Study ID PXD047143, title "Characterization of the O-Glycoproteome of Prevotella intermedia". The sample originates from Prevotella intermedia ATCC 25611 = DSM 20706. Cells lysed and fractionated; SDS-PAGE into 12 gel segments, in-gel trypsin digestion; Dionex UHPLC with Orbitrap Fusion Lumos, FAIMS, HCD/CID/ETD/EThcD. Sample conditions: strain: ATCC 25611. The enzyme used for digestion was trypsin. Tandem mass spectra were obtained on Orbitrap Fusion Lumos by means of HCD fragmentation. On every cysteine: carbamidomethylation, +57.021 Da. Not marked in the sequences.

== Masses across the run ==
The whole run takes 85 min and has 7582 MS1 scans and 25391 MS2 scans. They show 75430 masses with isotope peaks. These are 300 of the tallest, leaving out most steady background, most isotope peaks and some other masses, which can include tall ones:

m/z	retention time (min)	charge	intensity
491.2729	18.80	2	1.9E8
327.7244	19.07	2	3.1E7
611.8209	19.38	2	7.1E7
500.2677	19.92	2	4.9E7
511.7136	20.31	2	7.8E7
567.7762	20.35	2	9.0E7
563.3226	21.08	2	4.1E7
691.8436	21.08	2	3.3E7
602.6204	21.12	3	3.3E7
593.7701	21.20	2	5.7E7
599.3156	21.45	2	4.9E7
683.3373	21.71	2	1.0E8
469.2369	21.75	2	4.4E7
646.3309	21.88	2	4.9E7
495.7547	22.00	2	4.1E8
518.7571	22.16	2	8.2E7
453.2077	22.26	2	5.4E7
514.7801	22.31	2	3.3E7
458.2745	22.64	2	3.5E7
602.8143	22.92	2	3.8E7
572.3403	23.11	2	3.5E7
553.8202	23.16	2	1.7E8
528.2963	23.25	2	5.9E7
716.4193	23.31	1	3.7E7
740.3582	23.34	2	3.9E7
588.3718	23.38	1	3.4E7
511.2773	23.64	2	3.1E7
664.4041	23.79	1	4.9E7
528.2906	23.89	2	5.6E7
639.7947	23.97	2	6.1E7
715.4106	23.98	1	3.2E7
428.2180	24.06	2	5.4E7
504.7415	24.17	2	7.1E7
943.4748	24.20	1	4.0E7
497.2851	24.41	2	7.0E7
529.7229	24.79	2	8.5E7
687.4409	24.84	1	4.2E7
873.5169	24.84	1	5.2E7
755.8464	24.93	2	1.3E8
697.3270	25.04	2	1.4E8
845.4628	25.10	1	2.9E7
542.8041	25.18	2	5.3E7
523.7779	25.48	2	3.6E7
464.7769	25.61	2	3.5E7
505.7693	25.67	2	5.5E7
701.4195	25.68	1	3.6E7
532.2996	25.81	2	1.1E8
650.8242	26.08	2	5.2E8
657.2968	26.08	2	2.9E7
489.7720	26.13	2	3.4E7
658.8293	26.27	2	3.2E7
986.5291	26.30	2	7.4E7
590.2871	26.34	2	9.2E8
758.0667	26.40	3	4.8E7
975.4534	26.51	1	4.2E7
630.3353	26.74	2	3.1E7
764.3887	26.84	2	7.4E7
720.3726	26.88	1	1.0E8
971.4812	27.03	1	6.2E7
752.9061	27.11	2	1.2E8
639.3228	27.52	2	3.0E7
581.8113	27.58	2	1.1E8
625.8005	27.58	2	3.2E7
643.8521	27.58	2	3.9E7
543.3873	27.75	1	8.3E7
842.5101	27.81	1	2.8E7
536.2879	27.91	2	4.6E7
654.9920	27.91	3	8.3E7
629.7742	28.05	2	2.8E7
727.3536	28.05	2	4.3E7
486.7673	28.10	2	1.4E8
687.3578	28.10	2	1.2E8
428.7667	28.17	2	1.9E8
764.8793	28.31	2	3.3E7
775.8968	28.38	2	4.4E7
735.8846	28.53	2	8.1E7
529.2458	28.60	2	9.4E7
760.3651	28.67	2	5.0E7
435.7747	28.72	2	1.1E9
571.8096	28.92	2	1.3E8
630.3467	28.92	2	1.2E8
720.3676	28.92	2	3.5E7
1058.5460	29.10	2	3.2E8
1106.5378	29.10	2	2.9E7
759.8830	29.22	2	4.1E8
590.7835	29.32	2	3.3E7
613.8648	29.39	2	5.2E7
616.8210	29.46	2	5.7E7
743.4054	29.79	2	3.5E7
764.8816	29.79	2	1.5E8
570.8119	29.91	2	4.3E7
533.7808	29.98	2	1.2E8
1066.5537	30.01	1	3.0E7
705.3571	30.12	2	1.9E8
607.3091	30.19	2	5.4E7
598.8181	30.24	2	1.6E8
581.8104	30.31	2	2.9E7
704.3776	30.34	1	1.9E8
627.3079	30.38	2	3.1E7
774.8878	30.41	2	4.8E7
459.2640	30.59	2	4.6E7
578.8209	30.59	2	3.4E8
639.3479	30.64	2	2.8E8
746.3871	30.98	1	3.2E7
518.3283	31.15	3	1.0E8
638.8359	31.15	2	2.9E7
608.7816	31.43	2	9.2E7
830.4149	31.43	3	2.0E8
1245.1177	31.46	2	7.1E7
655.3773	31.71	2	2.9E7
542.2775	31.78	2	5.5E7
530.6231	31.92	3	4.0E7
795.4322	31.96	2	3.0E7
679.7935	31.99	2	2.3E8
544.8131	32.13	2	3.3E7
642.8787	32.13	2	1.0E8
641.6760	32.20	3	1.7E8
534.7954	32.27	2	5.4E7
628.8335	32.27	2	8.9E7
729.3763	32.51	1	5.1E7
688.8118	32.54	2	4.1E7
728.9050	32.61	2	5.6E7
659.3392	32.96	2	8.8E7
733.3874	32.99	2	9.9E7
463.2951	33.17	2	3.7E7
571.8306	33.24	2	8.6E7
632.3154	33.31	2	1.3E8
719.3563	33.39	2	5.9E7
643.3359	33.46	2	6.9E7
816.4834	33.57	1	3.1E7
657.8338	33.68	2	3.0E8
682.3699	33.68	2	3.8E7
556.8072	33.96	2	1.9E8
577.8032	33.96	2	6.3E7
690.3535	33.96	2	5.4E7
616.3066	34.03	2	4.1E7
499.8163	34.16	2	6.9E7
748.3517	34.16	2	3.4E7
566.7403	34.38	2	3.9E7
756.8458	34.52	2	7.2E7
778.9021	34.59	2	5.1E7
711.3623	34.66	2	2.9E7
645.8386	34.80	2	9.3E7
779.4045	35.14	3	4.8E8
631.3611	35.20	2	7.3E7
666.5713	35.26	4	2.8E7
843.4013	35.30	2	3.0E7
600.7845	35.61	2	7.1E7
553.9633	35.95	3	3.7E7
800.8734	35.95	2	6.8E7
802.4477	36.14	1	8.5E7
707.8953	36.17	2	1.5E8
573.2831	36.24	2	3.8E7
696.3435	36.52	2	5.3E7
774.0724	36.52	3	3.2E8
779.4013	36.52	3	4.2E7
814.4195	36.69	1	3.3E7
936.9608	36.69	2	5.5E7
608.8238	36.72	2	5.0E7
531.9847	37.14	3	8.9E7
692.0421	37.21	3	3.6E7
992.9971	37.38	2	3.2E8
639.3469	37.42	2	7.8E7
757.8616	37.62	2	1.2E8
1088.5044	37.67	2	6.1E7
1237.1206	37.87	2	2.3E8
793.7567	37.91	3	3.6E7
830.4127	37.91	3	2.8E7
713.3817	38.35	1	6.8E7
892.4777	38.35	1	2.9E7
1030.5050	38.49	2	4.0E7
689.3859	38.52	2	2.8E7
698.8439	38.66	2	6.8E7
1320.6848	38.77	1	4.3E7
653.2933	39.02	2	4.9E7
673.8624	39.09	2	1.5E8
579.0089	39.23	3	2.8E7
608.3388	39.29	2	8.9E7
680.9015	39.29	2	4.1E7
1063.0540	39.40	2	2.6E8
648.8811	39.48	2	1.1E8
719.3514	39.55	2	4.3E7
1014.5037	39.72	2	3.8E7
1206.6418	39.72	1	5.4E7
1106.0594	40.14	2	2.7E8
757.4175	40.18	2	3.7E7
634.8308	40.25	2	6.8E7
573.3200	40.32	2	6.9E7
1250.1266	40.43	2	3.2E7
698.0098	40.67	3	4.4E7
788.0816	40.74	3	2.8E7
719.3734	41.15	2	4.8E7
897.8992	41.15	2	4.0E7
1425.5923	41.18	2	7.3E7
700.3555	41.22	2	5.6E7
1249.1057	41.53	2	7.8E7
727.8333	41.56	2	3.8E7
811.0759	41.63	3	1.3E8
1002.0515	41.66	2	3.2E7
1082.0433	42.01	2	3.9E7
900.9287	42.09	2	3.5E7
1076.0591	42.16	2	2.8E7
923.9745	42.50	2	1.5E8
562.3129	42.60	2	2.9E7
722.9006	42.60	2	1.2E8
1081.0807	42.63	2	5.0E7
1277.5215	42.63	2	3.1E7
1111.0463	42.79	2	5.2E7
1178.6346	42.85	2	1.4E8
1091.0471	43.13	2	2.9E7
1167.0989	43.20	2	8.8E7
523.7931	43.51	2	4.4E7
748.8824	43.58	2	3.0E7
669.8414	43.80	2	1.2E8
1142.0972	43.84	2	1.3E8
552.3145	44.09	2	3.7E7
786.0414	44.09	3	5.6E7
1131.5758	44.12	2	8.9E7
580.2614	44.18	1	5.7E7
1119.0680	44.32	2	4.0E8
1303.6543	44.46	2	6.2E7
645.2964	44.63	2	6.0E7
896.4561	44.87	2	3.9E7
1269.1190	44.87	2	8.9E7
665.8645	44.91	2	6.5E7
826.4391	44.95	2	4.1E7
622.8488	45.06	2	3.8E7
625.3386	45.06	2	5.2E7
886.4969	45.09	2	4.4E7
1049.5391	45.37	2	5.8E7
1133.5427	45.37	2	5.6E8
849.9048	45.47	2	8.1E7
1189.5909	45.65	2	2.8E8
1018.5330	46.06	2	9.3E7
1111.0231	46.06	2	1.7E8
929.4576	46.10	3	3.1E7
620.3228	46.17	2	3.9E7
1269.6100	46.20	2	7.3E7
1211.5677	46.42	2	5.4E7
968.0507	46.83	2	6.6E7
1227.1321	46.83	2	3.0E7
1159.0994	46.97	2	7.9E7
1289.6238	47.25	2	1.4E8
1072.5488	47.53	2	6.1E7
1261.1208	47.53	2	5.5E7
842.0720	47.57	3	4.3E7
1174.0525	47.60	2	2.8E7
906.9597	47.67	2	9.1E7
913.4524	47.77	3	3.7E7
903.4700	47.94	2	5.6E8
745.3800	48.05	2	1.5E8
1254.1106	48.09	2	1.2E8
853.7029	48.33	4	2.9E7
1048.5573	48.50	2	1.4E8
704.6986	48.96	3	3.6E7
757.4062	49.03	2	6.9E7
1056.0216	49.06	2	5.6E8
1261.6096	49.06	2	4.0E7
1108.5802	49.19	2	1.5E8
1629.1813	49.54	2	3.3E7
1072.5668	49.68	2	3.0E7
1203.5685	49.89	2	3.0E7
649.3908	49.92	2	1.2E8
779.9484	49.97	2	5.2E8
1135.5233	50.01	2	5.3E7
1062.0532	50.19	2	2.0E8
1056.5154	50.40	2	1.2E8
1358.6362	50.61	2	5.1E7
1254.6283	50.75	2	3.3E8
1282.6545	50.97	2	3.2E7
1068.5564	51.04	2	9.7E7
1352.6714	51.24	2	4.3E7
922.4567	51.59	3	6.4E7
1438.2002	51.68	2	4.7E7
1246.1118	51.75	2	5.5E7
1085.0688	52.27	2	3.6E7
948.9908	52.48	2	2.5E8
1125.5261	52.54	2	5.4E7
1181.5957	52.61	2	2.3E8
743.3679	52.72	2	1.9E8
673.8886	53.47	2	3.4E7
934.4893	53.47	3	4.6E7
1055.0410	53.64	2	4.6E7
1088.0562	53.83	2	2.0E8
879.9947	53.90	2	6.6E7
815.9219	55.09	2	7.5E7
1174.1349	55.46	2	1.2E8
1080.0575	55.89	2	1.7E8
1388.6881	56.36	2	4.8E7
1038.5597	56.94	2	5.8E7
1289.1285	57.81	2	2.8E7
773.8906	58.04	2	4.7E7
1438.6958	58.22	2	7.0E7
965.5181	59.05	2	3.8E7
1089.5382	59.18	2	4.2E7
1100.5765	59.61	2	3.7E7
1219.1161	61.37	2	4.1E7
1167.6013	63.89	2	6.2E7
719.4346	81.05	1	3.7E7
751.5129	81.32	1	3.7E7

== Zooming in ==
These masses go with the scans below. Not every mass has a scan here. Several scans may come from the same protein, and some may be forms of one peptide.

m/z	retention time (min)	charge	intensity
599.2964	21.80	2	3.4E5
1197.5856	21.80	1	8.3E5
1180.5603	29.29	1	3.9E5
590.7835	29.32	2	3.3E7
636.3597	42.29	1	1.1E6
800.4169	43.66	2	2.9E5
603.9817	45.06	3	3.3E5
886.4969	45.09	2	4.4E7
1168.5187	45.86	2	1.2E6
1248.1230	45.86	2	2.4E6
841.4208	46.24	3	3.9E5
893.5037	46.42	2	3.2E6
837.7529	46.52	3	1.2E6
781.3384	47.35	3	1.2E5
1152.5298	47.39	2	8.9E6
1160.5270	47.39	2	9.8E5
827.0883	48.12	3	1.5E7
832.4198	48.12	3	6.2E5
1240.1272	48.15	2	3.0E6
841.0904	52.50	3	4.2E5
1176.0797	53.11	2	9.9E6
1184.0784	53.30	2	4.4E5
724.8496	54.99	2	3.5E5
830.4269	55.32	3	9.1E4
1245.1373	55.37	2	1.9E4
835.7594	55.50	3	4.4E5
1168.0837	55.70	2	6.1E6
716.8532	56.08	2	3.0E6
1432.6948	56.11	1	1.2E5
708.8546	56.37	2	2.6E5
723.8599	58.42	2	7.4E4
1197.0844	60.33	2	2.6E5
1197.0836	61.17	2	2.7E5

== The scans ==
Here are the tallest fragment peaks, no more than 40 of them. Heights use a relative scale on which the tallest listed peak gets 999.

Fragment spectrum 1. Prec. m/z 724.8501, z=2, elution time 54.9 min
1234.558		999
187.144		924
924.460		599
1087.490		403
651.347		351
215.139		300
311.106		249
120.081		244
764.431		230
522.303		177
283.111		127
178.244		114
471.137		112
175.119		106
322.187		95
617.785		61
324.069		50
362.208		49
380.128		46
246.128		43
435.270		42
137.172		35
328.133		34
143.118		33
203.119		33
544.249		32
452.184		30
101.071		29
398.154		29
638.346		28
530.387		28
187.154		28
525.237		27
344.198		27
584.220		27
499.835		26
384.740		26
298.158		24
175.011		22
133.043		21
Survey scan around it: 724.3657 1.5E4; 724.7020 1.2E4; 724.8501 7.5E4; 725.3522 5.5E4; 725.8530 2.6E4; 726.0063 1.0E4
Putative peptide: TIFM(+31.99)CIESLFR
Est. probability: 0.90
Not ruled out: -
Fragment matches:
120.081	imm F
133.043	imm C(cam)
175.119	y1
187.144	a2
215.139	b2
283.111	FM(+31.99)-CO internal
311.106	FM(+31.99) internal
322.187	y2
324.069	M(+31.99)C internal
344.198	b3-H2O
362.208	b3
435.270	y3
471.137	FM(+31.99)C internal
522.303	y4
525.237	b4
544.249	y8²⁺
584.220	IFM(+31.99)C internal
617.785	y9²⁺
651.347	y5
764.431	y6
924.460	y7
1087.490	y8
1234.558	y9

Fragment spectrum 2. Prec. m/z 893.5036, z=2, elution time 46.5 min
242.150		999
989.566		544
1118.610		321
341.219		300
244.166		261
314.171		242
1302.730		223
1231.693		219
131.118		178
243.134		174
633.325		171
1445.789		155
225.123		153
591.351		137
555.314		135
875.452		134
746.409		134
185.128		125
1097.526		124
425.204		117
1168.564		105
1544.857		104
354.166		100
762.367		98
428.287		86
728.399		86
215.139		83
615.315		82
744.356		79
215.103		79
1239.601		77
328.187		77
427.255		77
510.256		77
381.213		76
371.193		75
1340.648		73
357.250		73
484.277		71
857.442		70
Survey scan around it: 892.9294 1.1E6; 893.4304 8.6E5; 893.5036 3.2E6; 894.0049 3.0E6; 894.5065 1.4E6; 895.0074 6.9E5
Putative peptide: LQVE(+14.02)AIEPTTVYALPK
Est. probability: 0.90
Not ruled out: -
Fragment matches:
185.128	AI internal
215.103	E(+14.02)A internal
215.139	VE(+14.02)-CO internal
225.123	b2-NH3
242.150	b2
243.134	VE(+14.02) internal
244.166	y2
314.171	VE(+14.02)A internal
328.187	E(+14.02)AI internal
341.219	b3
357.250	y3
371.193	QVE(+14.02) internal
427.255	VE(+14.02)AI internal
428.287	y4
484.277	b4
555.314	b5
591.351	y5
633.325	PTTVYA internal
989.566	y9
1118.610	y10
1231.693	y11
1302.730	y12
1445.789	y13
1544.857	y14

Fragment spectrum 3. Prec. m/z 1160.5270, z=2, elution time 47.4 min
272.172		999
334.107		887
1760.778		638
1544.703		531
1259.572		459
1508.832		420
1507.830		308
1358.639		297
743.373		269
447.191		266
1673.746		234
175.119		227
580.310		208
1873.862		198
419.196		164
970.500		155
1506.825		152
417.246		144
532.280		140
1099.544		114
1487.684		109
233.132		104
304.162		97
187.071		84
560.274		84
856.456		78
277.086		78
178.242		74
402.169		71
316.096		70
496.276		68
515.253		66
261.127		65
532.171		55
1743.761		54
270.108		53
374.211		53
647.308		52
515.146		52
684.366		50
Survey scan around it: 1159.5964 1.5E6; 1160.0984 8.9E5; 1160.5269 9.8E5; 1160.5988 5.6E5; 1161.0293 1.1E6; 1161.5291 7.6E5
Putative peptide: GEM(+15.99)ILSEGEVCENIYYIER
Est. probability: 0.99
Not ruled out: -
Fragment matches:
175.119	y1
187.071	b2
233.132	M(+15.99)I-CO internal
261.127	M(+15.99)I internal
270.108	b3-CH4SO
277.086	EM(+15.99) internal
304.162	y2
316.096	b3-H2O
334.107	b3
374.211	M(+15.99)IL internal
417.246	y3
419.196	a4
447.191	b4
496.276	b5-CH4SO
532.280	a5
560.274	b5
580.310	y4
647.308	b6
743.373	y5
856.456	y6
970.500	y7
1099.544	y8
1259.572	y9
1358.639	y10
1487.684	y11
1544.703	y12
1673.746	y13
1743.761	y14-NH3
1760.778	y14
1873.862	y15

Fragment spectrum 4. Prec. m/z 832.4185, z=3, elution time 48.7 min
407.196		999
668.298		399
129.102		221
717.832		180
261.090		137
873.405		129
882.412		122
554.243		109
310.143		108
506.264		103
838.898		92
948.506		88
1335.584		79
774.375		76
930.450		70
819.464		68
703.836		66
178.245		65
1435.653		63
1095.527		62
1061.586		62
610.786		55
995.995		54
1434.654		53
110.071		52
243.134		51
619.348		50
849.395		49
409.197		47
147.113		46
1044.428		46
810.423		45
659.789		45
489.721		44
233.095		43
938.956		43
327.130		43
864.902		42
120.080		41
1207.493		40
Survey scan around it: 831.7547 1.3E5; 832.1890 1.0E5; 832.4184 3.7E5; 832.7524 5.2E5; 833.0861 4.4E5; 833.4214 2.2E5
Putative peptide: KYSTMTHEELDVLESILVPM(+31.99)K
Est. probability: 0.90
Not ruled out: -
Fragment matches:
110.071	imm H
129.102	y1-H2O
147.113	y1
233.095	TM internal
243.134	EL internal
261.090	PM(+31.99) internal
310.143	y2
407.196	y3
489.721	b8²⁺
506.264	y4
554.243	b9²⁺
610.786	b10²⁺
619.348	y5
659.789	b11-NH3²⁺
668.298	b11²⁺
717.832	b12²⁺
774.375	b13²⁺
819.464	y7
838.898	b14²⁺
849.395	b7
873.405	b15-H2O²⁺
882.412	b15²⁺
938.956	b16²⁺
948.506	y8
1061.586	y9
1335.584	b11
1434.654	b12
1435.653	b12 iso1

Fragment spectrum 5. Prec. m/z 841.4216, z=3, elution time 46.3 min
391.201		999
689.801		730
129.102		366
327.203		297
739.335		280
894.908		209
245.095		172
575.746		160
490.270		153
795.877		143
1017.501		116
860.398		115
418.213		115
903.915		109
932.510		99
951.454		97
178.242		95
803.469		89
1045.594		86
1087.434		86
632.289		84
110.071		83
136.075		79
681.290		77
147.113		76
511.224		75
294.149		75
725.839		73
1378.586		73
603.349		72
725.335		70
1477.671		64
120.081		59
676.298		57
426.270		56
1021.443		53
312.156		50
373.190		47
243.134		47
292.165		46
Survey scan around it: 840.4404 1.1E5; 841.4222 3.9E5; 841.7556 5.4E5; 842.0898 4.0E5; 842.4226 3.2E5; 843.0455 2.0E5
Putative peptide: unknown

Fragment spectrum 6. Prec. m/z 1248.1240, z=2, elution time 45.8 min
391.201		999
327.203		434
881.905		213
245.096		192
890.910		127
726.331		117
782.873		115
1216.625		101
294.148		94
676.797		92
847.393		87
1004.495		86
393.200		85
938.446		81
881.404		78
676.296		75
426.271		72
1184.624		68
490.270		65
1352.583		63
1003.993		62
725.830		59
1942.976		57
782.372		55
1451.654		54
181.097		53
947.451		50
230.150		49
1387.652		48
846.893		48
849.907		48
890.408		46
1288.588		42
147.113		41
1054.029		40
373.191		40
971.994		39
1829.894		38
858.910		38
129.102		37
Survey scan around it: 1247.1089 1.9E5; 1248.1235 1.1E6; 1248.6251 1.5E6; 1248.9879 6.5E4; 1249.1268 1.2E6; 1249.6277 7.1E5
Putative peptide: KYSTM(+15.99)THEELDVLESILVPM(+15.99)K
Est. probability: 0.90
Not ruled out: -
Fragment matches:
129.102	y1-H2O
147.113	y1
230.150	y2-CH4SO
245.096	PM(+15.99) internal
294.148	y2
327.203	y3-CH4SO
373.191	y3-H2O
391.201	y3
426.271	y4-CH4SO
490.270	y4
676.296	b11²⁺
676.797	b11²⁺ iso1
725.830	b12²⁺
782.372	b13²⁺
846.893	b14²⁺
847.393	b14²⁺ iso1
881.404	b15-H2O²⁺
890.408	b15²⁺
938.446	b16-NH3²⁺

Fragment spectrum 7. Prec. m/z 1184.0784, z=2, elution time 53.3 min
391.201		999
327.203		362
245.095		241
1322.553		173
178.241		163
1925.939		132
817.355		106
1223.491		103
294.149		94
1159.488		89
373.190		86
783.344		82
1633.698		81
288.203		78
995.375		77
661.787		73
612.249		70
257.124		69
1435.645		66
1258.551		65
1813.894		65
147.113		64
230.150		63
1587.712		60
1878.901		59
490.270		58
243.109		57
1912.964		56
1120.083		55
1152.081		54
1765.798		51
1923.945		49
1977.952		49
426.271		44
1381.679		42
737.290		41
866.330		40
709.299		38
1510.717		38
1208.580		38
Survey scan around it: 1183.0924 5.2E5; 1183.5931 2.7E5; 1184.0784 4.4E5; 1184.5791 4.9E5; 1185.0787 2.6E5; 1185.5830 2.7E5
Compared with scan 6, the neutral mass is about 128.09 Da lighter. Recurring here: that scan's y1, y2, y3 and y4. Moved by the same mass, divided by the ion's charge: scan 6's b11²⁺ to 612.249 (b10²⁺ here), b12²⁺ to 661.787 (b11²⁺ here).
Putative peptide: YSTM(+15.99)THEELDVLESILVPM(+15.99)K
Est. probability: 0.99
Not ruled out: -
Fragment matches:
147.113	y1
230.150	y2-CH4SO
245.095	PM(+15.99) internal
294.149	y2
327.203	y3-CH4SO
373.190	y3-H2O
391.201	y3
426.271	y4-CH4SO
490.270	y4
612.249	b10²⁺
661.787	b11²⁺
709.299	a6
737.290	b6
817.355	b14-H2O²⁺
866.330	b7
995.375	b8
1152.081	prec-CH4SO²⁺
1159.488	b10-CH4SO
1223.491	b10
1258.551	b11-CH4SO
1322.553	b11
1435.645	b12
1587.712	b14-CH4SO
1633.698	b14-H2O
1813.894	b16-CH4SO
1912.964	b17-CH4SO

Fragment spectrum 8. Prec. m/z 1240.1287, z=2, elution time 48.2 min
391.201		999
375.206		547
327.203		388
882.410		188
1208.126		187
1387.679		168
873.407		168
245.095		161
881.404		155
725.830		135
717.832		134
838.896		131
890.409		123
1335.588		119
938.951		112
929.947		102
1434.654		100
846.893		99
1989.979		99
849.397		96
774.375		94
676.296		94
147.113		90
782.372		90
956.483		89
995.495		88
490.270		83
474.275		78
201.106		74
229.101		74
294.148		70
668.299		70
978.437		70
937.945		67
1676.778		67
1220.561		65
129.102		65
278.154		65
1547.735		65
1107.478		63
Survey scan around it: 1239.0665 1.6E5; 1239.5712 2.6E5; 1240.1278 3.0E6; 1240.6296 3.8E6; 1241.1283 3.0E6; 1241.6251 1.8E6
Against scan 6, this peptide measures about 15.99 Da lighter. The peaks in common include scan 6's y1, y2, y3 and y4. Moved by the same mass, divided by the ion's charge: scan 6's b11²⁺ to 668.299, b12²⁺ to 717.832, b13²⁺ to 774.375, b14²⁺ to 838.896, b15²⁺ to 882.410.
Putative peptide: KYSTMTHEELDVLESILVPM(+15.99)K
Est. probability: 0.99
Not ruled out: -
Fragment matches:
129.102	y1-H2O
147.113	y1
245.095	PM(+15.99) internal
294.148	y2
327.203	y3-CH4SO
391.201	y3
490.270	y4
668.299	b11²⁺
717.832	b12²⁺
774.375	b13²⁺
838.896	b14²⁺
849.397	b7
873.407	b15-H2O²⁺
882.410	b15²⁺
929.947	b16-H2O²⁺
938.951	b16²⁺
978.437	b8
995.495	b17²⁺
1107.478	b9
1208.126	prec-CH4SO²⁺
1220.561	b10
1335.588	b11
1434.654	b12
1547.735	b13
1676.778	b14
1989.979	b17

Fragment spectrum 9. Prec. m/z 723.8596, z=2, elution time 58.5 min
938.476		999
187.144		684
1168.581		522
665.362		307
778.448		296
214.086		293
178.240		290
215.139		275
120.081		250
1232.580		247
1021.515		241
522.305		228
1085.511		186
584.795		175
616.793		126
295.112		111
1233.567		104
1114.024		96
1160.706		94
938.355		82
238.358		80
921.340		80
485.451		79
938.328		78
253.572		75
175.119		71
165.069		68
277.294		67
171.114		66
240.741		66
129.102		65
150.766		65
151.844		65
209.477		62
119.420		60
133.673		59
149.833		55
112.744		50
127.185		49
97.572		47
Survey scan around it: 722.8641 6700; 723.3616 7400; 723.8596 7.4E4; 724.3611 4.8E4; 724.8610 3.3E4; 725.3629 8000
Relative to scan 1, the neutral mass is about 1.98 Da lighter. Recurring here: scan 1's b2, y1 and y4. Shifted by that mass, divided by the ion's charge: scan 1's y8 to 1085.511, y9 to 1232.580, y9²⁺ to 616.793.
Putative peptide: TIFM(+15.99)CIE(+14.02)SLFR
Est. probability: 0.90
Not ruled out: -
Fragment matches:
120.081	imm F
175.119	y1
187.144	a2
215.139	b2
295.112	FM(+15.99) internal
522.305	y4
584.795	y9-CH4SO²⁺
616.793	y9²⁺
665.362	y5
778.448	y6
938.476	y7
1021.515	y8-CH4SO
1085.511	y8
1168.581	y9-CH4SO
1232.580	y9

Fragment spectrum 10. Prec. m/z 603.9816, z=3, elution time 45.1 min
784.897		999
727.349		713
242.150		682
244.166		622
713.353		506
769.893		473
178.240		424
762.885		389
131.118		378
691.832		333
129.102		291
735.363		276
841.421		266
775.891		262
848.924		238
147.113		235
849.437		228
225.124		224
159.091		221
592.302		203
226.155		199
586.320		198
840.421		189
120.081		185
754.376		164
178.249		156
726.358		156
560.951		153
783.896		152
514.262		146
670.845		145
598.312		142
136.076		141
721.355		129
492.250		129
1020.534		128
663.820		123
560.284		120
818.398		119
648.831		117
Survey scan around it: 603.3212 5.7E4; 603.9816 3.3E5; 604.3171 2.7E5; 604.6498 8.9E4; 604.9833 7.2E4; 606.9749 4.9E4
Putative peptide: LQVEAIEPTTVYALPK with a calcium ion in place of two protons (+37.947 Da) (unlocalised)
Est. probability: 0.40
Not ruled out: -
Fragment matches:
129.102	y1-H2O
136.076	imm Y
147.113	y1
225.124	b2-NH3
226.155	y2-H2O
242.150	b2
244.166	y2
598.312	prec-NH3³⁺
670.845	y12²⁺
726.358	y13-H2O²⁺
735.363	y13²⁺
775.891	y14-H2O²⁺
784.897	y14²⁺
840.421	y15-NH3²⁺
848.924	y15²⁺

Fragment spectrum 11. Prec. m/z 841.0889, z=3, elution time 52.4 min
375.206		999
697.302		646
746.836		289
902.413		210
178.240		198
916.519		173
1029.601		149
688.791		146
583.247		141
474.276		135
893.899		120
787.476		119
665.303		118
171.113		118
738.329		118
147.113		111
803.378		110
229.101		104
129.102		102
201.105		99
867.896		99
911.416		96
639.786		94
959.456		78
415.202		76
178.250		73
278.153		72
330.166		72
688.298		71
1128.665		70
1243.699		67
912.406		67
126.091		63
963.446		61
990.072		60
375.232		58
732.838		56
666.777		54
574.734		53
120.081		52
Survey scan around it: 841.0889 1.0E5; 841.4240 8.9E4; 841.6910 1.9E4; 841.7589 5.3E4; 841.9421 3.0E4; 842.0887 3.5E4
Putative peptide: (+42.01)-KYSTM(+15.99)THEELDVLESILVPMK
Est. probability: 0.85
Not ruled out: -
Fragment matches:
129.102	y1-H2O
147.113	y1
171.113	b1
201.105	PM-CO internal
229.101	PM internal
278.153	y2
330.166	LES internal
375.206	y3
474.276	y4
574.734	b9-NH3²⁺
583.247	b9²⁺
639.786	b10²⁺
688.298	b11-H2O²⁺
688.791	b11-NH3²⁺
697.302	b11²⁺
738.329	b12-NH3²⁺
746.836	b12²⁺
787.476	y7
803.378	b13²⁺
867.896	b14²⁺
902.413	b15-H2O²⁺
911.416	b15²⁺
916.519	y8
1029.601	y9
1128.665	y10
1243.699	y11

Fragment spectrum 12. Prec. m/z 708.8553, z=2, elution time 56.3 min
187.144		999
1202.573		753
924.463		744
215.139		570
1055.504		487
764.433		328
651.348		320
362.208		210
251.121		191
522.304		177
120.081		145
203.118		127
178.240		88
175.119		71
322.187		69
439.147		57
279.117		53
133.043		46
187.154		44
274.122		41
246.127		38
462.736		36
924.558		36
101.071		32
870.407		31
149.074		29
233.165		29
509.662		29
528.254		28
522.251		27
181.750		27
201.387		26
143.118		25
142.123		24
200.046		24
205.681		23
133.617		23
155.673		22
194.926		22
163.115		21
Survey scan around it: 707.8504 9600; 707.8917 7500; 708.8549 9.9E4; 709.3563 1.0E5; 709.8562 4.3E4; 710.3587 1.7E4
Against scan 1, this peptide measures about 31.99 Da lighter. Recurring here: scan 1's b2, b3, y1, y2, y4, y5, y6 and y7. Moved by the same mass, divided by the ion's charge: that scan's y8 to 1055.504, y8²⁺ to 528.254, y9 to 1202.573.
Putative peptide: TIFMCIESLFR
Est. probability: 0.99
Not ruled out: -
Fragment matches:
120.081	imm F
133.043	imm C(cam)
175.119	y1
187.144	a2
215.139	b2
246.127	CI-CO internal
251.121	FM-CO internal
274.122	CI internal
279.117	FM internal
322.187	y2
362.208	b3
439.147	FMC internal
462.736	y7²⁺
522.304	y4
528.254	y8²⁺
651.348	y5
764.433	y6
924.463	y7
1055.504	y8
1202.573	y9

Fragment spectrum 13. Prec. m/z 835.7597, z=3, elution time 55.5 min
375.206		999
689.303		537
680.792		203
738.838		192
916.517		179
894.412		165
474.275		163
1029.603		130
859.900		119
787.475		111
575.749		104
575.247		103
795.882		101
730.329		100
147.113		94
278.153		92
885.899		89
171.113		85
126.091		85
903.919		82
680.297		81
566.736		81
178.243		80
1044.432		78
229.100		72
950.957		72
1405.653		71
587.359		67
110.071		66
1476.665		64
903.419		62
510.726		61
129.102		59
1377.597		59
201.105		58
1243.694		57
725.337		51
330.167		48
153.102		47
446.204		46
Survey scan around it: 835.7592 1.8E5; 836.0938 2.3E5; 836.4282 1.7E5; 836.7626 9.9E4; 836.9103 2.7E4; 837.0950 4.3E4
Against scan 11, this peptide measures about 15.99 Da lighter. The peaks in common include scan 11's y1, y2, y3, y4, y7, y8, y9 and y11. Shifted by that mass, divided by the ion's charge: that scan's b9²⁺ to 575.247, b11²⁺ to 689.303, b12²⁺ to 738.838, b14²⁺ to 859.900, b15²⁺ to 903.419.
Putative peptide: (+42.01)-KYSTMTHEELDVLESILVPMK
Est. probability: 0.90
Not ruled out: -
Fragment matches:
110.071	imm H
129.102	y1-H2O
147.113	y1
171.113	b1
201.105	PM-CO internal
229.100	PM internal
278.153	y2
330.167	LES internal
375.206	y3
446.204	b7²⁺
474.275	y4
510.726	b8²⁺
566.736	b9-NH3²⁺
575.247	b9²⁺
575.749	b9²⁺ iso1
587.359	y5
680.297	b11-H2O²⁺
680.792	b11-NH3²⁺
689.303	b11²⁺
730.329	b12-NH3²⁺
738.838	b12²⁺
787.475	y7
859.900	b14²⁺
894.412	b15-H2O²⁺
903.419	b15²⁺
903.919	b15²⁺ iso1
916.517	y8
950.957	b16-H2O²⁺
1029.603	y9
1243.694	y11
1377.597	b11
1476.665	b12

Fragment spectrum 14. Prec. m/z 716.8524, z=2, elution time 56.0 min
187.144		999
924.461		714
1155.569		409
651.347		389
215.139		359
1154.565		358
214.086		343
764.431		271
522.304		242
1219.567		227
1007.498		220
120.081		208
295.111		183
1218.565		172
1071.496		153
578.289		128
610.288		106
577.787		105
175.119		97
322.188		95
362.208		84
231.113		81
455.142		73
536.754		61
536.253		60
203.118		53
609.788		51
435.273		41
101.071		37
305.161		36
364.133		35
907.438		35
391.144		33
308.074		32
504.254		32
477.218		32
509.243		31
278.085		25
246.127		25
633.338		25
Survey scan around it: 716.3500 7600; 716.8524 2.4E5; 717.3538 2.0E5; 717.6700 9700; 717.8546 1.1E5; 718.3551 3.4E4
Compared with scan 9, this peptide measures about 14.01 Da lighter. Recurring here: scan 9's b2, y1 and y4. Shifted by that mass: that scan's y5 to 651.347, y6 to 764.431, y7 to 924.461, y8 to 1071.496, y9 to 1218.565.
Putative peptide: TIFM(+15.99)CIESLFR
Est. probability: 0.99
Not ruled out: -
Fragment matches:
120.081	imm F
175.119	y1
187.144	a2
215.139	b2
295.111	FM(+15.99) internal
305.161	y2-NH3
308.074	M(+15.99)C internal
322.188	y2
362.208	b3
435.273	y3
455.142	FM(+15.99)C internal
504.254	y8-CH4SO²⁺
509.243	b4
522.304	y4
536.253	y8²⁺
536.754	y8²⁺ iso1
577.787	y9-CH4SO²⁺
578.289	y9-CH4SO²⁺ iso1
609.788	y9²⁺
633.338	y5-H2O
651.347	y5
764.431	y6
907.438	y7-NH3
924.461	y7
1007.498	y8-CH4SO
1071.496	y8
1154.565	y9-CH4SO
1155.569	y9-CH4SO iso1
1218.565	y9
1219.567	y9 iso1

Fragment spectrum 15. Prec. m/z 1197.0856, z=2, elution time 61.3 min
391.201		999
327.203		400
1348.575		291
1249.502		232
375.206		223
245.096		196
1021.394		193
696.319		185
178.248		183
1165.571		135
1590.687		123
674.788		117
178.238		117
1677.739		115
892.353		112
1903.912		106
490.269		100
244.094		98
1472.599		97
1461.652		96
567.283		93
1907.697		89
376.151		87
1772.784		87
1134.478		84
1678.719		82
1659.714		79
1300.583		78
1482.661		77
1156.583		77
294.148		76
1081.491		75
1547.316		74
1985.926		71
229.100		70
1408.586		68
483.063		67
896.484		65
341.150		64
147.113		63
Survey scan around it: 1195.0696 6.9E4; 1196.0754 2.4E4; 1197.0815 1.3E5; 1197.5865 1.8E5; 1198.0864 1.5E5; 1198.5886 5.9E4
Putative peptide: (+42.01)-YSTMTHEELDVLESILVPM(+15.99)K
Est. probability: 0.35
Not ruled out: -
Fragment matches:
147.113	y1
245.096	PM(+15.99) internal
294.148	y2
327.203	y3-CH4SO
376.151	b3-H2O
391.201	y3
490.269	y4
674.788	b11²⁺
892.353	b7
1021.394	b8
1134.478	b9
1249.502	b10
1348.575	b11
1461.652	b12
1590.687	b13
1659.714	b14-H2O
1677.739	b14
1903.912	b16

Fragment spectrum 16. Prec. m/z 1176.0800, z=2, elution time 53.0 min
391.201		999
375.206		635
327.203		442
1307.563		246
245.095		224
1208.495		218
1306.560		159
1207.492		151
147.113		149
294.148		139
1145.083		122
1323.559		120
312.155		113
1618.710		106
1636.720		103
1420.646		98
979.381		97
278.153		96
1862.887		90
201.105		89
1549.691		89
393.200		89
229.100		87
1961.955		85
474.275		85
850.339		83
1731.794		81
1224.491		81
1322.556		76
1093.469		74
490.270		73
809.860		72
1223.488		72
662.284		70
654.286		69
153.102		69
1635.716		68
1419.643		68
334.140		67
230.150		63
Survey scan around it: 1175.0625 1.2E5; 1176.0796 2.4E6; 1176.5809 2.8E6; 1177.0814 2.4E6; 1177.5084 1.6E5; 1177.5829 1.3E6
Against scan 7, this peptide measures about 16.00 Da lighter. The peaks in common include scan 7's y1, y2, y3 and y4. Shifted by that mass: scan 7's b7 to 850.339, b8 to 979.381, b10 to 1207.492, b11 to 1306.560, b12 to 1419.643.
Putative peptide: YSTMTHEELDVLESILVPM(+15.99)K
Est. probability: 0.99
Not ruled out: -
Fragment matches:
147.113	y1
230.150	y2-CH4SO
294.148	y2
327.203	y3-CH4SO
334.140	b3-H2O
391.201	y3
490.270	y4
850.339	b7
979.381	b8
1207.492	b10
1208.495	b10 iso1
1306.560	b11
1307.563	b11 iso1
1419.643	b12
1420.646	b12 iso1
1635.716	b14
1636.720	b14 iso1

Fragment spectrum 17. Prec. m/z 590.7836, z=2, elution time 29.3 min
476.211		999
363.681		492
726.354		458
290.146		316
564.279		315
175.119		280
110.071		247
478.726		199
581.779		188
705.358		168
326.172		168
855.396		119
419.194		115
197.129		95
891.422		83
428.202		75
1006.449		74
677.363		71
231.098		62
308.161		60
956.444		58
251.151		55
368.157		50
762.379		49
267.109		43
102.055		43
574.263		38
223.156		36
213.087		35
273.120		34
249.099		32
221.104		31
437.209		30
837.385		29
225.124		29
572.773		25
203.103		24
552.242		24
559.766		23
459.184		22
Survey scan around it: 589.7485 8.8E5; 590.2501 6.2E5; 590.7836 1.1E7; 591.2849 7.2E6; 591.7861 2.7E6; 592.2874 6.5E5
Putative peptide: (-17.03)-QITEHLGEDR
Est. probability: 0.99
Not ruled out: -
Fragment matches:
102.055	imm E
110.071	imm H
175.119	y1
197.129	a2
203.103	TE-CO internal
213.087	TE-H2O internal
223.156	HL-CO internal
225.124	b2
231.098	TE internal
249.099	EH-H2O internal
251.151	HL internal
267.109	EH internal
273.120	y2-NH3
290.146	y2
308.161	b3-H2O
326.172	b3
363.681	y6²⁺
368.157	TEH internal
428.202	y7²⁺
437.209	b4-H2O
459.184	y4-NH3
476.211	y4
478.726	y8²⁺
574.263	b5-H2O
581.779	prec-H2O²⁺
677.363	a6
705.358	b6
726.354	y6
762.379	b7
837.385	y7-H2O
855.396	y7
891.422	b8
956.444	y8
1006.449	b9

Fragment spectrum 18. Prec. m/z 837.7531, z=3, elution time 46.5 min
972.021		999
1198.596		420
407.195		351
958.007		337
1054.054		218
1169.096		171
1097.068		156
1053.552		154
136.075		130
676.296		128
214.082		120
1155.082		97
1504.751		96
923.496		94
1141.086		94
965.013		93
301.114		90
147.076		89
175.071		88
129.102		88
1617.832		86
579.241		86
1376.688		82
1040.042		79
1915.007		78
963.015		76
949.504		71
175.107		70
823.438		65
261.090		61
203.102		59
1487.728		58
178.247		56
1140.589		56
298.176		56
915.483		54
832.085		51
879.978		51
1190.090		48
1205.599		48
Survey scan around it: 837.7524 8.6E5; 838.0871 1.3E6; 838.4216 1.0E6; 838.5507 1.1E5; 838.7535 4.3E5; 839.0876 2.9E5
Putative peptide: unidentified

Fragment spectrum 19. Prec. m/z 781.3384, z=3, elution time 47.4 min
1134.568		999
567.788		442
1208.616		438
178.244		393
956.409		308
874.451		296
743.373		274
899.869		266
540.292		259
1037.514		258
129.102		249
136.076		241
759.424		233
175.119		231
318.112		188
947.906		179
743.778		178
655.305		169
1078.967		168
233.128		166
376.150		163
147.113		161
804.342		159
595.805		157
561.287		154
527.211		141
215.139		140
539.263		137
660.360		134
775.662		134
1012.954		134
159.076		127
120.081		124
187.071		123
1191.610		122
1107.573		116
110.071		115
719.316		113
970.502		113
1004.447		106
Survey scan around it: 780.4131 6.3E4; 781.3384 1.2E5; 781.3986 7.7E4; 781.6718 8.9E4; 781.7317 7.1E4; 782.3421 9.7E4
Putative peptide: GEMILSEGEVCENIYYIER with a calcium ion in place of two protons (+37.947 Da); the site is not settled
Est. probability: 0.40
Not ruled out: -
Fragment matches:
136.076	imm Y
159.076	a2
175.119	y1
187.071	b2
318.112	b3
719.316	y17³⁺
743.373	y5
775.662	prec-NH3³⁺
899.869	y14²⁺
956.409	y15²⁺
970.502	y7
1004.447	y16-NH3²⁺
1012.954	y16²⁺

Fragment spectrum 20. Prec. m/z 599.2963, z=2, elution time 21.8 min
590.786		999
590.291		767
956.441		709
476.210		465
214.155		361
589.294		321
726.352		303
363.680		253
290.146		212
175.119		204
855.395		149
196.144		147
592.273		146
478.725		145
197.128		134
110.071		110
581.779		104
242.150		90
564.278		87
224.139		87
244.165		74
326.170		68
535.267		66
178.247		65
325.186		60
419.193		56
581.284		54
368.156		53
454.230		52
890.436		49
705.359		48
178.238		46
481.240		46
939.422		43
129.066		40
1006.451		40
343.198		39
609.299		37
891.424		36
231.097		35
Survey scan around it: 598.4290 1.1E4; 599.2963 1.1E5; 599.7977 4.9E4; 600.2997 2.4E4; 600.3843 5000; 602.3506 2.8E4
Against scan 17, the neutral mass is about 17.03 Da heavier. Recurring here: scan 17's y1, y2, y4, y6, y6²⁺, y7, y8 and y8²⁺. Shifted by that mass: scan 17's b2 to 242.150, b3 to 343.198.
Putative peptide: QITEHLGEDR
Est. probability: 0.99
Not ruled out: -
Fragment matches:
110.071	imm H
175.119	y1
214.155	a2
224.139	b2-H2O
231.097	TE internal
242.150	b2
290.146	y2
325.186	b3-H2O
326.170	b3-NH3
343.198	b3
363.680	y6²⁺
368.156	TEH internal
419.193	y3
454.230	b4-H2O
476.210	y4
478.725	y8²⁺
481.240	ITEH internal
535.267	y9²⁺
589.294	y5
590.291	prec-H2O²⁺
590.786	prec-NH3²⁺
592.273	b5-NH3
609.299	b5
705.359	b6-NH3
726.352	y6
855.395	y7
890.436	b8-H2O
891.424	b8-NH3
939.422	y8-NH3
956.441	y8
1006.451	b9-NH3

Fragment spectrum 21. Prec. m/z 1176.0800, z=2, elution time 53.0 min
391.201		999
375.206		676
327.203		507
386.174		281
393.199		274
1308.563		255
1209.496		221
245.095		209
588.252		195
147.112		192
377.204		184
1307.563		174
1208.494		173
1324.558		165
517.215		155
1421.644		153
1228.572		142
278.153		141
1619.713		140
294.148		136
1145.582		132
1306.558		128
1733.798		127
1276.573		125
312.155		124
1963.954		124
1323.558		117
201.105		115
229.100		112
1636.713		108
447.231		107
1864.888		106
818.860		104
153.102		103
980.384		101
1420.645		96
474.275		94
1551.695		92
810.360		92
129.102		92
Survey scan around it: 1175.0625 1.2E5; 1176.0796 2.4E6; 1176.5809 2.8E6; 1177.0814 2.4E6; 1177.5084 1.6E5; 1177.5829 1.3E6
Against scan 7, the neutral mass is about 16.00 Da lighter. Shared peaks include scan 7's y1. Shifted by that mass: scan 7's y2 to 278.153, y3 to 375.206, y4 to 474.275.
Putative peptide: YSTM(+15.99)THEELDVLESILVPMK
Est. probability: 0.55
Not ruled out: -
Fragment matches:
129.102	y1-H2O
147.112	y1
278.153	y2
375.206	y3
474.275	y4

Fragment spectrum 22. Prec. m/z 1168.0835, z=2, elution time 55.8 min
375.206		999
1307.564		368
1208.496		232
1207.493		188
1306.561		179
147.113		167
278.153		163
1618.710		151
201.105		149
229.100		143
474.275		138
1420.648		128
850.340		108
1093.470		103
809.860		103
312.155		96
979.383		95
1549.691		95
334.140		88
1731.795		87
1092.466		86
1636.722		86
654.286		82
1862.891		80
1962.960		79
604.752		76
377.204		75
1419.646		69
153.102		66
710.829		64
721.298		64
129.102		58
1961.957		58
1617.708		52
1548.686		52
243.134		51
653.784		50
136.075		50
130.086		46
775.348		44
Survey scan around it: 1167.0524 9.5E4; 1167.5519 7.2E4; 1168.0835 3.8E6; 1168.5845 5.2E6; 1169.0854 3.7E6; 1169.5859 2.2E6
Relative to scan 16, this peptide measures about 15.99 Da lighter. Shared peaks include that scan's b7, b8, b10, b11, b12 and y1. Moved by the same mass: scan 16's y2 to 278.153, y3 to 375.206, y4 to 474.275.
Putative peptide: YSTMTHEELDVLESILVPMK
Est. probability: 0.99
Not ruled out: -
Fragment matches:
129.102	y1-H2O
130.086	y1-NH3
136.075	imm Y
147.113	y1
201.105	PM-CO internal
229.100	PM internal
243.134	EL internal
278.153	y2
334.140	b3-H2O
375.206	y3
474.275	y4
653.784	b11²⁺
721.298	b6
850.340	b7
979.383	b8
1092.466	b9
1093.470	b9 iso1
1207.493	b10
1208.496	b10 iso1
1306.561	b11
1419.646	b12
1548.686	b13
1549.691	b13 iso1
1617.708	b14-H2O

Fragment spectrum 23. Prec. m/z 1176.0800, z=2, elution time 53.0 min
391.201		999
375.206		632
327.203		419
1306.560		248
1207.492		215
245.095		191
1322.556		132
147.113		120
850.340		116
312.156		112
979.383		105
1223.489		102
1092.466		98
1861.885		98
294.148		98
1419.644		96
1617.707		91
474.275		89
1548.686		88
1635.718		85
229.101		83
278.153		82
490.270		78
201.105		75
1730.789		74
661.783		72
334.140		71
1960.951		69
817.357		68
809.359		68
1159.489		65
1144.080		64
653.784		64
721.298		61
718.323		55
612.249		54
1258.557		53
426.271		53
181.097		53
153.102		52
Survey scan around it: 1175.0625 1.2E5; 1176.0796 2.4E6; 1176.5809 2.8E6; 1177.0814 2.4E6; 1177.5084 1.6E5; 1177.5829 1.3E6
Same precursor as scan 16 and at about the same time. The peaks in common include scan 16's b10, b11, b12, b14, y1, y2, y3 and y4.
Putative peptide: YSTMTHEELDVLESILVPM(+15.99)K
Est. probability: 0.99
Not ruled out: -
Fragment matches:
147.113	y1
245.095	PM(+15.99) internal
294.148	y2
327.203	y3-CH4SO
334.140	b3-H2O
391.201	y3
426.271	y4-CH4SO
490.270	y4
653.784	b11²⁺
721.298	b6
809.359	b14-H2O²⁺
850.340	b7
979.383	b8
1092.466	b9
1144.080	prec-CH4SO²⁺
1207.492	b10
1306.560	b11
1419.644	b12
1548.686	b13
1617.707	b14-H2O
1635.718	b14
1730.789	b15-H2O
1861.885	b16
1960.951	b17

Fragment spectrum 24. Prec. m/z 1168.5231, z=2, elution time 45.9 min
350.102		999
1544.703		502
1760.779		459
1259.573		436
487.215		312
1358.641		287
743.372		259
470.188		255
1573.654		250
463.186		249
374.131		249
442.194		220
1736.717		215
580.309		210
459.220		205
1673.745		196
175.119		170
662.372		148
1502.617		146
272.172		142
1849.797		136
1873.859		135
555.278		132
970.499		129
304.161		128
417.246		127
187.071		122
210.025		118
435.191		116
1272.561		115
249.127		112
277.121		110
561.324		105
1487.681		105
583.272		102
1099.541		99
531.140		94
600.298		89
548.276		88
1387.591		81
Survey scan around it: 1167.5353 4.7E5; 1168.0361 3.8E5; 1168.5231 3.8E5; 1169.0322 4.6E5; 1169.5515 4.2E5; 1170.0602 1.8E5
Relative to scan 3, the neutral mass is about 15.99 Da heavier. Recurring here: that scan's y8, y9, y10, y11, y12, y13, y14 and y15. Moved by the same mass: scan 3's b3 to 350.102, b4 to 463.186.
Putative peptide: GEM(+31.99)ILSEGEVCENIYYIER
Est. probability: 0.90
Not ruled out: -
Fragment matches:
175.119	y1
187.071	b2
249.127	M(+31.99)I-CO internal
277.121	M(+31.99)I internal
304.161	y2
350.102	b3
417.246	y3
435.191	a4
463.186	b4
580.309	y4
743.372	y5
970.499	y7
1099.541	y8
1259.573	y9
1358.641	y10
1487.681	y11
1544.703	y12
1673.745	y13
1760.779	y14
1873.859	y15

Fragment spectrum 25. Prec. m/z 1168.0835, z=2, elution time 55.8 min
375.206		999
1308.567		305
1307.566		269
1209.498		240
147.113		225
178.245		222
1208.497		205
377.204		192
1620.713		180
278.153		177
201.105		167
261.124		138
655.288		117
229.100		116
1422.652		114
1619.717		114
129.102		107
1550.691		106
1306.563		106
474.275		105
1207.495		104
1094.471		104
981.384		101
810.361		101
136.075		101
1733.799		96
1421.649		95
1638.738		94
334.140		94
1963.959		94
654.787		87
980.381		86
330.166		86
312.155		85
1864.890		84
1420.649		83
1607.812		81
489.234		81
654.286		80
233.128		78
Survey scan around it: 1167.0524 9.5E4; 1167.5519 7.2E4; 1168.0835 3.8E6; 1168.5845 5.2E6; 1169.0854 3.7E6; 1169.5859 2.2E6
Same precursor as scan 22 and at about the same time. Shared peaks include that scan's b10, b11, y1, y2, y3 and y4.
Putative peptide: YSTMTHEELDVLESILVPMK
Est. probability: 0.90
Not ruled out: -
Fragment matches:
129.102	y1-H2O
136.075	imm Y
147.113	y1
261.124	y2-NH3
278.153	y2
312.155	LES-H2O internal
330.166	LES internal
334.140	b3-H2O
375.206	y3
474.275	y4
1207.495	b10
1306.563	b11

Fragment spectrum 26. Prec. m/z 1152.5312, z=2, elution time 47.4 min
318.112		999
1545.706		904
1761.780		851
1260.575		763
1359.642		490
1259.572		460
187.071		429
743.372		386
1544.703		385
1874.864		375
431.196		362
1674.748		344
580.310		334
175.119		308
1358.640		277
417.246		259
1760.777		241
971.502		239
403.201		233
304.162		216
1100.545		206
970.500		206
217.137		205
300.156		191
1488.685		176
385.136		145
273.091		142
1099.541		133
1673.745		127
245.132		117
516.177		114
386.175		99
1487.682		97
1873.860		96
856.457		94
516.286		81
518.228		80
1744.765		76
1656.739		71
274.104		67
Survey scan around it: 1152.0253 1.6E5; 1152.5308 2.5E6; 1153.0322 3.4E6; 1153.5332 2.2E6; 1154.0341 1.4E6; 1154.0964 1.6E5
Relative to scan 3, the neutral mass is about 15.99 Da lighter. Shared peaks include scan 3's y8, y9, y10, y11, y12, y13, y14 and y15. Moved by the same mass: scan 3's b3 to 318.112, b4 to 431.196.
Putative peptide: GEMILSEGEVCENIYYIER
Est. probability: 0.99
Not ruled out: -
Fragment matches:
175.119	y1
187.071	b2
217.137	MI-CO internal
245.132	MI internal
274.104	SEG internal
304.162	y2
318.112	b3
403.201	a4
417.246	y3
431.196	b4
580.310	y4
743.372	y5
856.457	y6
970.500	y7
971.502	y7 iso1
1099.541	y8
1259.572	y9
1358.640	y10
1487.682	y11
1544.703	y12
1673.745	y13
1760.777	y14
1873.860	y15

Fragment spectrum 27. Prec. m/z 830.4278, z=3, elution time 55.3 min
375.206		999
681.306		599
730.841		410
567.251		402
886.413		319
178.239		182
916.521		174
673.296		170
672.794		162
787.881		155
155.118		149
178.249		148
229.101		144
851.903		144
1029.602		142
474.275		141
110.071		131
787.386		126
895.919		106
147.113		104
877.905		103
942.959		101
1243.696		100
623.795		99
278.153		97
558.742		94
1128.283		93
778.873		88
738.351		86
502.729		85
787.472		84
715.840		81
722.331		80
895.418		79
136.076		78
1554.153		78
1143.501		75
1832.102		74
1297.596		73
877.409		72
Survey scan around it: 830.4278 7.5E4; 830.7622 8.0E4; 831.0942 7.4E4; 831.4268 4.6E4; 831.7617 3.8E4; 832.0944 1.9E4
Relative to scan 13, the neutral mass is about 16.00 Da lighter. The peaks in common include that scan's y1, y2, y3, y4, y7, y8, y9 and y11. Shifted by that mass, divided by the ion's charge: scan 13's b1 to 155.118, b8²⁺ to 502.729, b9²⁺ to 567.251, b11²⁺ to 681.306, b12²⁺ to 730.841.
Putative peptide: (+26.02)-KYSTMTHEELDVLESILVPMK
Est. probability: 0.90
Not ruled out: -
Fragment matches:
110.071	imm H
136.076	imm Y
147.113	y1
155.118	b1
229.101	PM internal
278.153	y2
375.206	y3
474.275	y4
502.729	b8²⁺
558.742	b9-NH3²⁺
567.251	b9²⁺
623.795	b10²⁺
672.794	b11-NH3²⁺
673.296	b11-NH3²⁺ iso1
681.306	b11²⁺
722.331	b12-NH3²⁺
730.841	b12²⁺
738.351	b6
778.873	b13-NH3²⁺
787.386	b13²⁺
787.472	y7
787.881	b13²⁺ iso1
851.903	b14²⁺
886.413	b15-H2O²⁺
895.418	b15²⁺
895.919	b15²⁺ iso1
916.521	y8
942.959	b16-H2O²⁺
1029.602	y9
1243.696	y11

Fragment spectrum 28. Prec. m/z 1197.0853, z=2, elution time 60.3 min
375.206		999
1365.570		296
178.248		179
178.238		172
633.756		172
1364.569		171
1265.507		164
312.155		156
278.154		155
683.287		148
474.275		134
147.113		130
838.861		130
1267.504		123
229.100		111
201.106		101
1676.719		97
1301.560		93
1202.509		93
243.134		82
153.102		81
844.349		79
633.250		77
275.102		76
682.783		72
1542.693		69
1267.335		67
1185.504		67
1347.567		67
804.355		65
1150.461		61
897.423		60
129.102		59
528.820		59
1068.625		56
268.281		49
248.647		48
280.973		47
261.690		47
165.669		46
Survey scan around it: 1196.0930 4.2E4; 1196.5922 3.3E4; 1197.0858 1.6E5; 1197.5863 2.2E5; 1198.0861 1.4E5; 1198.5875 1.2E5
Putative peptide: (+42.01)-YSTM(+15.99)THEELDVLESILVPMK
Est. probability: 0.30
Not ruled out: -
Fragment matches:
129.102	y1-H2O
147.113	y1
201.106	PM-CO internal
229.100	PM internal
243.134	EL internal
275.102	b2-H2O
278.154	y2
375.206	y3
474.275	y4
633.250	b10²⁺
682.783	b11²⁺
844.349	b7-CH4SO
1265.507	b10
1364.569	b11
1542.693	b13-CH4SO

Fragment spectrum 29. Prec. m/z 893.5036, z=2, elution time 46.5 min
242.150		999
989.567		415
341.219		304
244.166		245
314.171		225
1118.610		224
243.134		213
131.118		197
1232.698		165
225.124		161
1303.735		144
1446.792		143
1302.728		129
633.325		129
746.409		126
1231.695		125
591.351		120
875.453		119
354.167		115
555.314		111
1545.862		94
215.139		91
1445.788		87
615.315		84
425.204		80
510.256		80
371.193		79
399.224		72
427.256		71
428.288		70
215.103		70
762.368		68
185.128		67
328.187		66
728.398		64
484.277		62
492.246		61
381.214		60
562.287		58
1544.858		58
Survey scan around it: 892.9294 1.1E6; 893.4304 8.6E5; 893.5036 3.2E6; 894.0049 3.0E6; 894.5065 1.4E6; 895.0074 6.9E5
The same precursor as scan 2 and at about the same time. Shared peaks include that scan's y4, y5, y9, y10, y11, y12, y13 and y14.
Putative peptide: LQVE(+14.02)AIEPTTVYALPK
Est. probability: 0.90
Not ruled out: -
Fragment matches:
185.128	AI internal
215.103	E(+14.02)A internal
215.139	VE(+14.02)-CO internal
225.124	b2-NH3
242.150	b2
243.134	VE(+14.02) internal
244.166	y2
314.171	VE(+14.02)A internal
328.187	E(+14.02)AI internal
341.219	b3
371.193	QVE(+14.02) internal
399.224	PTTV internal
427.256	VE(+14.02)AI internal
428.288	y4
484.277	b4
555.314	b5
562.287	PTTVY internal
591.351	y5
633.325	PTTVYA internal
989.567	y9
1118.610	y10
1231.695	y11
1232.698	y11 iso1
1302.728	y12
1303.735	y12 iso1
1445.788	y13
1446.792	y13 iso1
1544.858	y14
1545.862	y14 iso1

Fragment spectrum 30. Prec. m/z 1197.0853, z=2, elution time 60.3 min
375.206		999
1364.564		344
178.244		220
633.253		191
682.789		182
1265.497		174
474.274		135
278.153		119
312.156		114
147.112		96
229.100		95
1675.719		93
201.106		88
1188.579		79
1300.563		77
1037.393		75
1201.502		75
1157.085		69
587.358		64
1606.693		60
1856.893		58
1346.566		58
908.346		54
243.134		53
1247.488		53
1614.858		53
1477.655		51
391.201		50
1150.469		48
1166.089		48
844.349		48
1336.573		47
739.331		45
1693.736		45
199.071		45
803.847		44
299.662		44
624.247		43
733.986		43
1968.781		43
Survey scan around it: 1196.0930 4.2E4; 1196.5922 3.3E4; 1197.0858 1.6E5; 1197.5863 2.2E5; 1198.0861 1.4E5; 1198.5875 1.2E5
Putative peptide: none found

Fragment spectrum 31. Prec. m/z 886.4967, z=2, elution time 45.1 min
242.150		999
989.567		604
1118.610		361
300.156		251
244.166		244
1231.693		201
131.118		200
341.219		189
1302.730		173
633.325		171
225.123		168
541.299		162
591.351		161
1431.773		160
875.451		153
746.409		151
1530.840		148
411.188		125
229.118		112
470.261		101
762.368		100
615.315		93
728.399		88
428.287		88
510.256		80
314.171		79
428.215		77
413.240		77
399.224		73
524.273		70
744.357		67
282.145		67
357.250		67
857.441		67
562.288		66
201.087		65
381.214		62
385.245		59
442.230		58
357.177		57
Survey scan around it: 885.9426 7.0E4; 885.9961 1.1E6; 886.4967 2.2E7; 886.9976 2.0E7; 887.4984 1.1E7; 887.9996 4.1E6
Compared with scan 2, the neutral mass is about 14.01 Da lighter. Shared peaks include scan 2's y2, y3, y4, y5, y9, y10, y11 and y12. Shifted by that mass: scan 2's b4 to 470.261, b5 to 541.299, y13 to 1431.773, y14 to 1530.840.
Putative peptide: LQVEAIEPTTVYALPK
Est. probability: 0.99
Not ruled out: -
Fragment matches:
201.087	EA internal
225.123	b2-NH3
229.118	VE internal
242.150	b2
244.166	y2
282.145	VEA-H2O internal
300.156	VEA internal
314.171	EAI internal
341.219	b3
357.177	QVE internal
357.250	y3
399.224	PTTV internal
413.240	VEAI internal
428.215	QVEA internal
428.287	y4
470.261	b4
524.273	b5-NH3
541.299	b5
562.288	PTTVY internal
591.351	y5
633.325	PTTVYA internal
989.567	y9
1118.610	y10
1231.693	y11
1302.730	y12
1431.773	y13
1530.840	y14

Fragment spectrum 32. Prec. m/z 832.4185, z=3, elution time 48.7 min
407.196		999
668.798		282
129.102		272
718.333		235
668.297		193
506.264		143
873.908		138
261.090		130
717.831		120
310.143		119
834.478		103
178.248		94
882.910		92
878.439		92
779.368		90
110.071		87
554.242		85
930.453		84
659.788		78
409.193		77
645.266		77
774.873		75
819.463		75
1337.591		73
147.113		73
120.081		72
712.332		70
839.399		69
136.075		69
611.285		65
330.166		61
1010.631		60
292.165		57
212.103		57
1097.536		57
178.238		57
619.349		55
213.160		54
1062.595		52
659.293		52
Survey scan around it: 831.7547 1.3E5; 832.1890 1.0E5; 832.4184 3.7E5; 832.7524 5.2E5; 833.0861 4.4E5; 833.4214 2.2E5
The same precursor as scan 4 and at about the same time. Recurring here: that scan's b11²⁺, b12²⁺, y1, y2, y3, y4, y5 and y7.
Putative peptide: KYSTMTHEELDVLESILVPM(+31.99)K
Est. probability: 0.90
Not ruled out: -
Fragment matches:
110.071	imm H
129.102	y1-H2O
136.075	imm Y
147.113	y1
213.160	VL internal
261.090	PM(+31.99) internal
292.165	b2
310.143	y2
330.166	LES internal
407.196	y3
506.264	y4
554.242	b9²⁺
611.285	b5
619.349	y5
659.293	b11-H2O²⁺
659.788	b11-NH3²⁺
668.297	b11²⁺
668.798	b11²⁺ iso1
712.332	b6
717.831	b12²⁺
819.463	y7

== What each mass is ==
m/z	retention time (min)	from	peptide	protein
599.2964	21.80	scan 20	QITEHLGEDR	Crp/Fnr family transcriptional regulator (A0A0H5B0K2)
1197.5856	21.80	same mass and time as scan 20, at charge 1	QITEHLGEDR	Crp/Fnr family transcriptional regulator (A0A0H5B0K2)
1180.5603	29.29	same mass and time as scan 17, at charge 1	(-17.03)-QITEHLGEDR	Crp/Fnr family transcriptional regulator (A0A0H5B0K2)
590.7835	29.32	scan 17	(-17.03)-QITEHLGEDR	Crp/Fnr family transcriptional regulator (A0A0H5B0K2)
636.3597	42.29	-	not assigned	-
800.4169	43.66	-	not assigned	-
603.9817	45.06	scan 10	LQVEAIEPTTVYALPK and a calcium ion in place of two protons (+37.947 Da), position not fixed by the fragments (only a guess)	Crp/Fnr family transcriptional regulator (A0A0H5B0K2), if the peptide is right
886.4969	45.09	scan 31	LQVEAIEPTTVYALPK	Crp/Fnr family transcriptional regulator (A0A0H5B0K2)
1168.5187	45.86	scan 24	GEM(+31.99)ILSEGEVCENIYYIER	Crp/Fnr family transcriptional regulator (A0A0H5B0K2)
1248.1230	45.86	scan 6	KYSTM(+15.99)THEELDVLESILVPM(+15.99)K	Crp/Fnr family transcriptional regulator (A0A0H5B0K2)
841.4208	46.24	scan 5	not assigned	-
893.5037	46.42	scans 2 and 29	LQVE(+14.02)AIEPTTVYALPK	Crp/Fnr family transcriptional regulator (A0A0H5B0K2)
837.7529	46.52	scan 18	not assigned	-
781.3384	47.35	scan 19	GEMILSEGEVCENIYYIER + a calcium ion in place of two protons (+37.947 Da) (site open) (only a guess)	Crp/Fnr family transcriptional regulator (A0A0H5B0K2), if the peptide is right
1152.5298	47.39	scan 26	GEMILSEGEVCENIYYIER	Crp/Fnr family transcriptional regulator (A0A0H5B0K2)
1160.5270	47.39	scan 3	GEM(+15.99)ILSEGEVCENIYYIER	Crp/Fnr family transcriptional regulator (A0A0H5B0K2)
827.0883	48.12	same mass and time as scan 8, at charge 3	KYSTMTHEELDVLESILVPM(+15.99)K	Crp/Fnr family transcriptional regulator (A0A0H5B0K2)
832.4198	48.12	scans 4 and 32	KYSTMTHEELDVLESILVPM(+31.99)K	Crp/Fnr family transcriptional regulator (A0A0H5B0K2)
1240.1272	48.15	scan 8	KYSTMTHEELDVLESILVPM(+15.99)K	Crp/Fnr family transcriptional regulator (A0A0H5B0K2)
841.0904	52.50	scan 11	(+42.01)-KYSTM(+15.99)THEELDVLESILVPMK	Crp/Fnr family transcriptional regulator (A0A0H5B0K2)
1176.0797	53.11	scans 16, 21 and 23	YSTMTHEELDVLESILVPM(+15.99)K	Crp/Fnr family transcriptional regulator (A0A0H5B0K2)
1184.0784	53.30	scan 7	YSTM(+15.99)THEELDVLESILVPM(+15.99)K	Crp/Fnr family transcriptional regulator (A0A0H5B0K2)
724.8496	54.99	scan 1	TIFM(+31.99)CIESLFR	Crp/Fnr family transcriptional regulator (A0A0H5B0K2)
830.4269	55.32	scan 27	(+26.02)-KYSTMTHEELDVLESILVPMK	Crp/Fnr family transcriptional regulator (A0A0H5B0K2)
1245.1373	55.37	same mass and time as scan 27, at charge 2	(+26.02)-KYSTMTHEELDVLESILVPMK	Crp/Fnr family transcriptional regulator (A0A0H5B0K2)
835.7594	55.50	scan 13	(+42.01)-KYSTMTHEELDVLESILVPMK	Crp/Fnr family transcriptional regulator (A0A0H5B0K2)
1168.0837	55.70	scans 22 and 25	YSTMTHEELDVLESILVPMK	Crp/Fnr family transcriptional regulator (A0A0H5B0K2)
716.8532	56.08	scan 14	TIFM(+15.99)CIESLFR	Crp/Fnr family transcriptional regulator (A0A0H5B0K2)
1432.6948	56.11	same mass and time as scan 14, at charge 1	TIFM(+15.99)CIESLFR	Crp/Fnr family transcriptional regulator (A0A0H5B0K2)
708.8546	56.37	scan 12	TIFMCIESLFR	Crp/Fnr family transcriptional regulator (A0A0H5B0K2)
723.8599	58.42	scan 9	TIFM(+15.99)CIE(+14.02)SLFR	Crp/Fnr family transcriptional regulator (A0A0H5B0K2)
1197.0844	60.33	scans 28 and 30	(+42.01)-YSTM(+15.99)THEELDVLESILVPMK (only a guess)	Crp/Fnr family transcriptional regulator (A0A0H5B0K2), if the peptide is right
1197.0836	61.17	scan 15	(+42.01)-YSTMTHEELDVLESILVPM(+15.99)K (only a guess)	Crp/Fnr family transcriptional regulator (A0A0H5B0K2), if the peptide is right

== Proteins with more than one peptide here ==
- Scans 1, 2, 3, 4, 6, 7, 8, 9, 11, 12, 13, 14, 16, 17, 20, 22, 23, 24, 25, 26, 27, 29, 31 and 32: 6 peptides of Crp/Fnr family transcriptional regulator (CLI71_08375, A0A0H5B0K2). These scans cover residues 17-37, 41-59, 72-92 and 98-113 of its 197 residues. Scans 10, 15, 19, 21 and 28 may belong here too.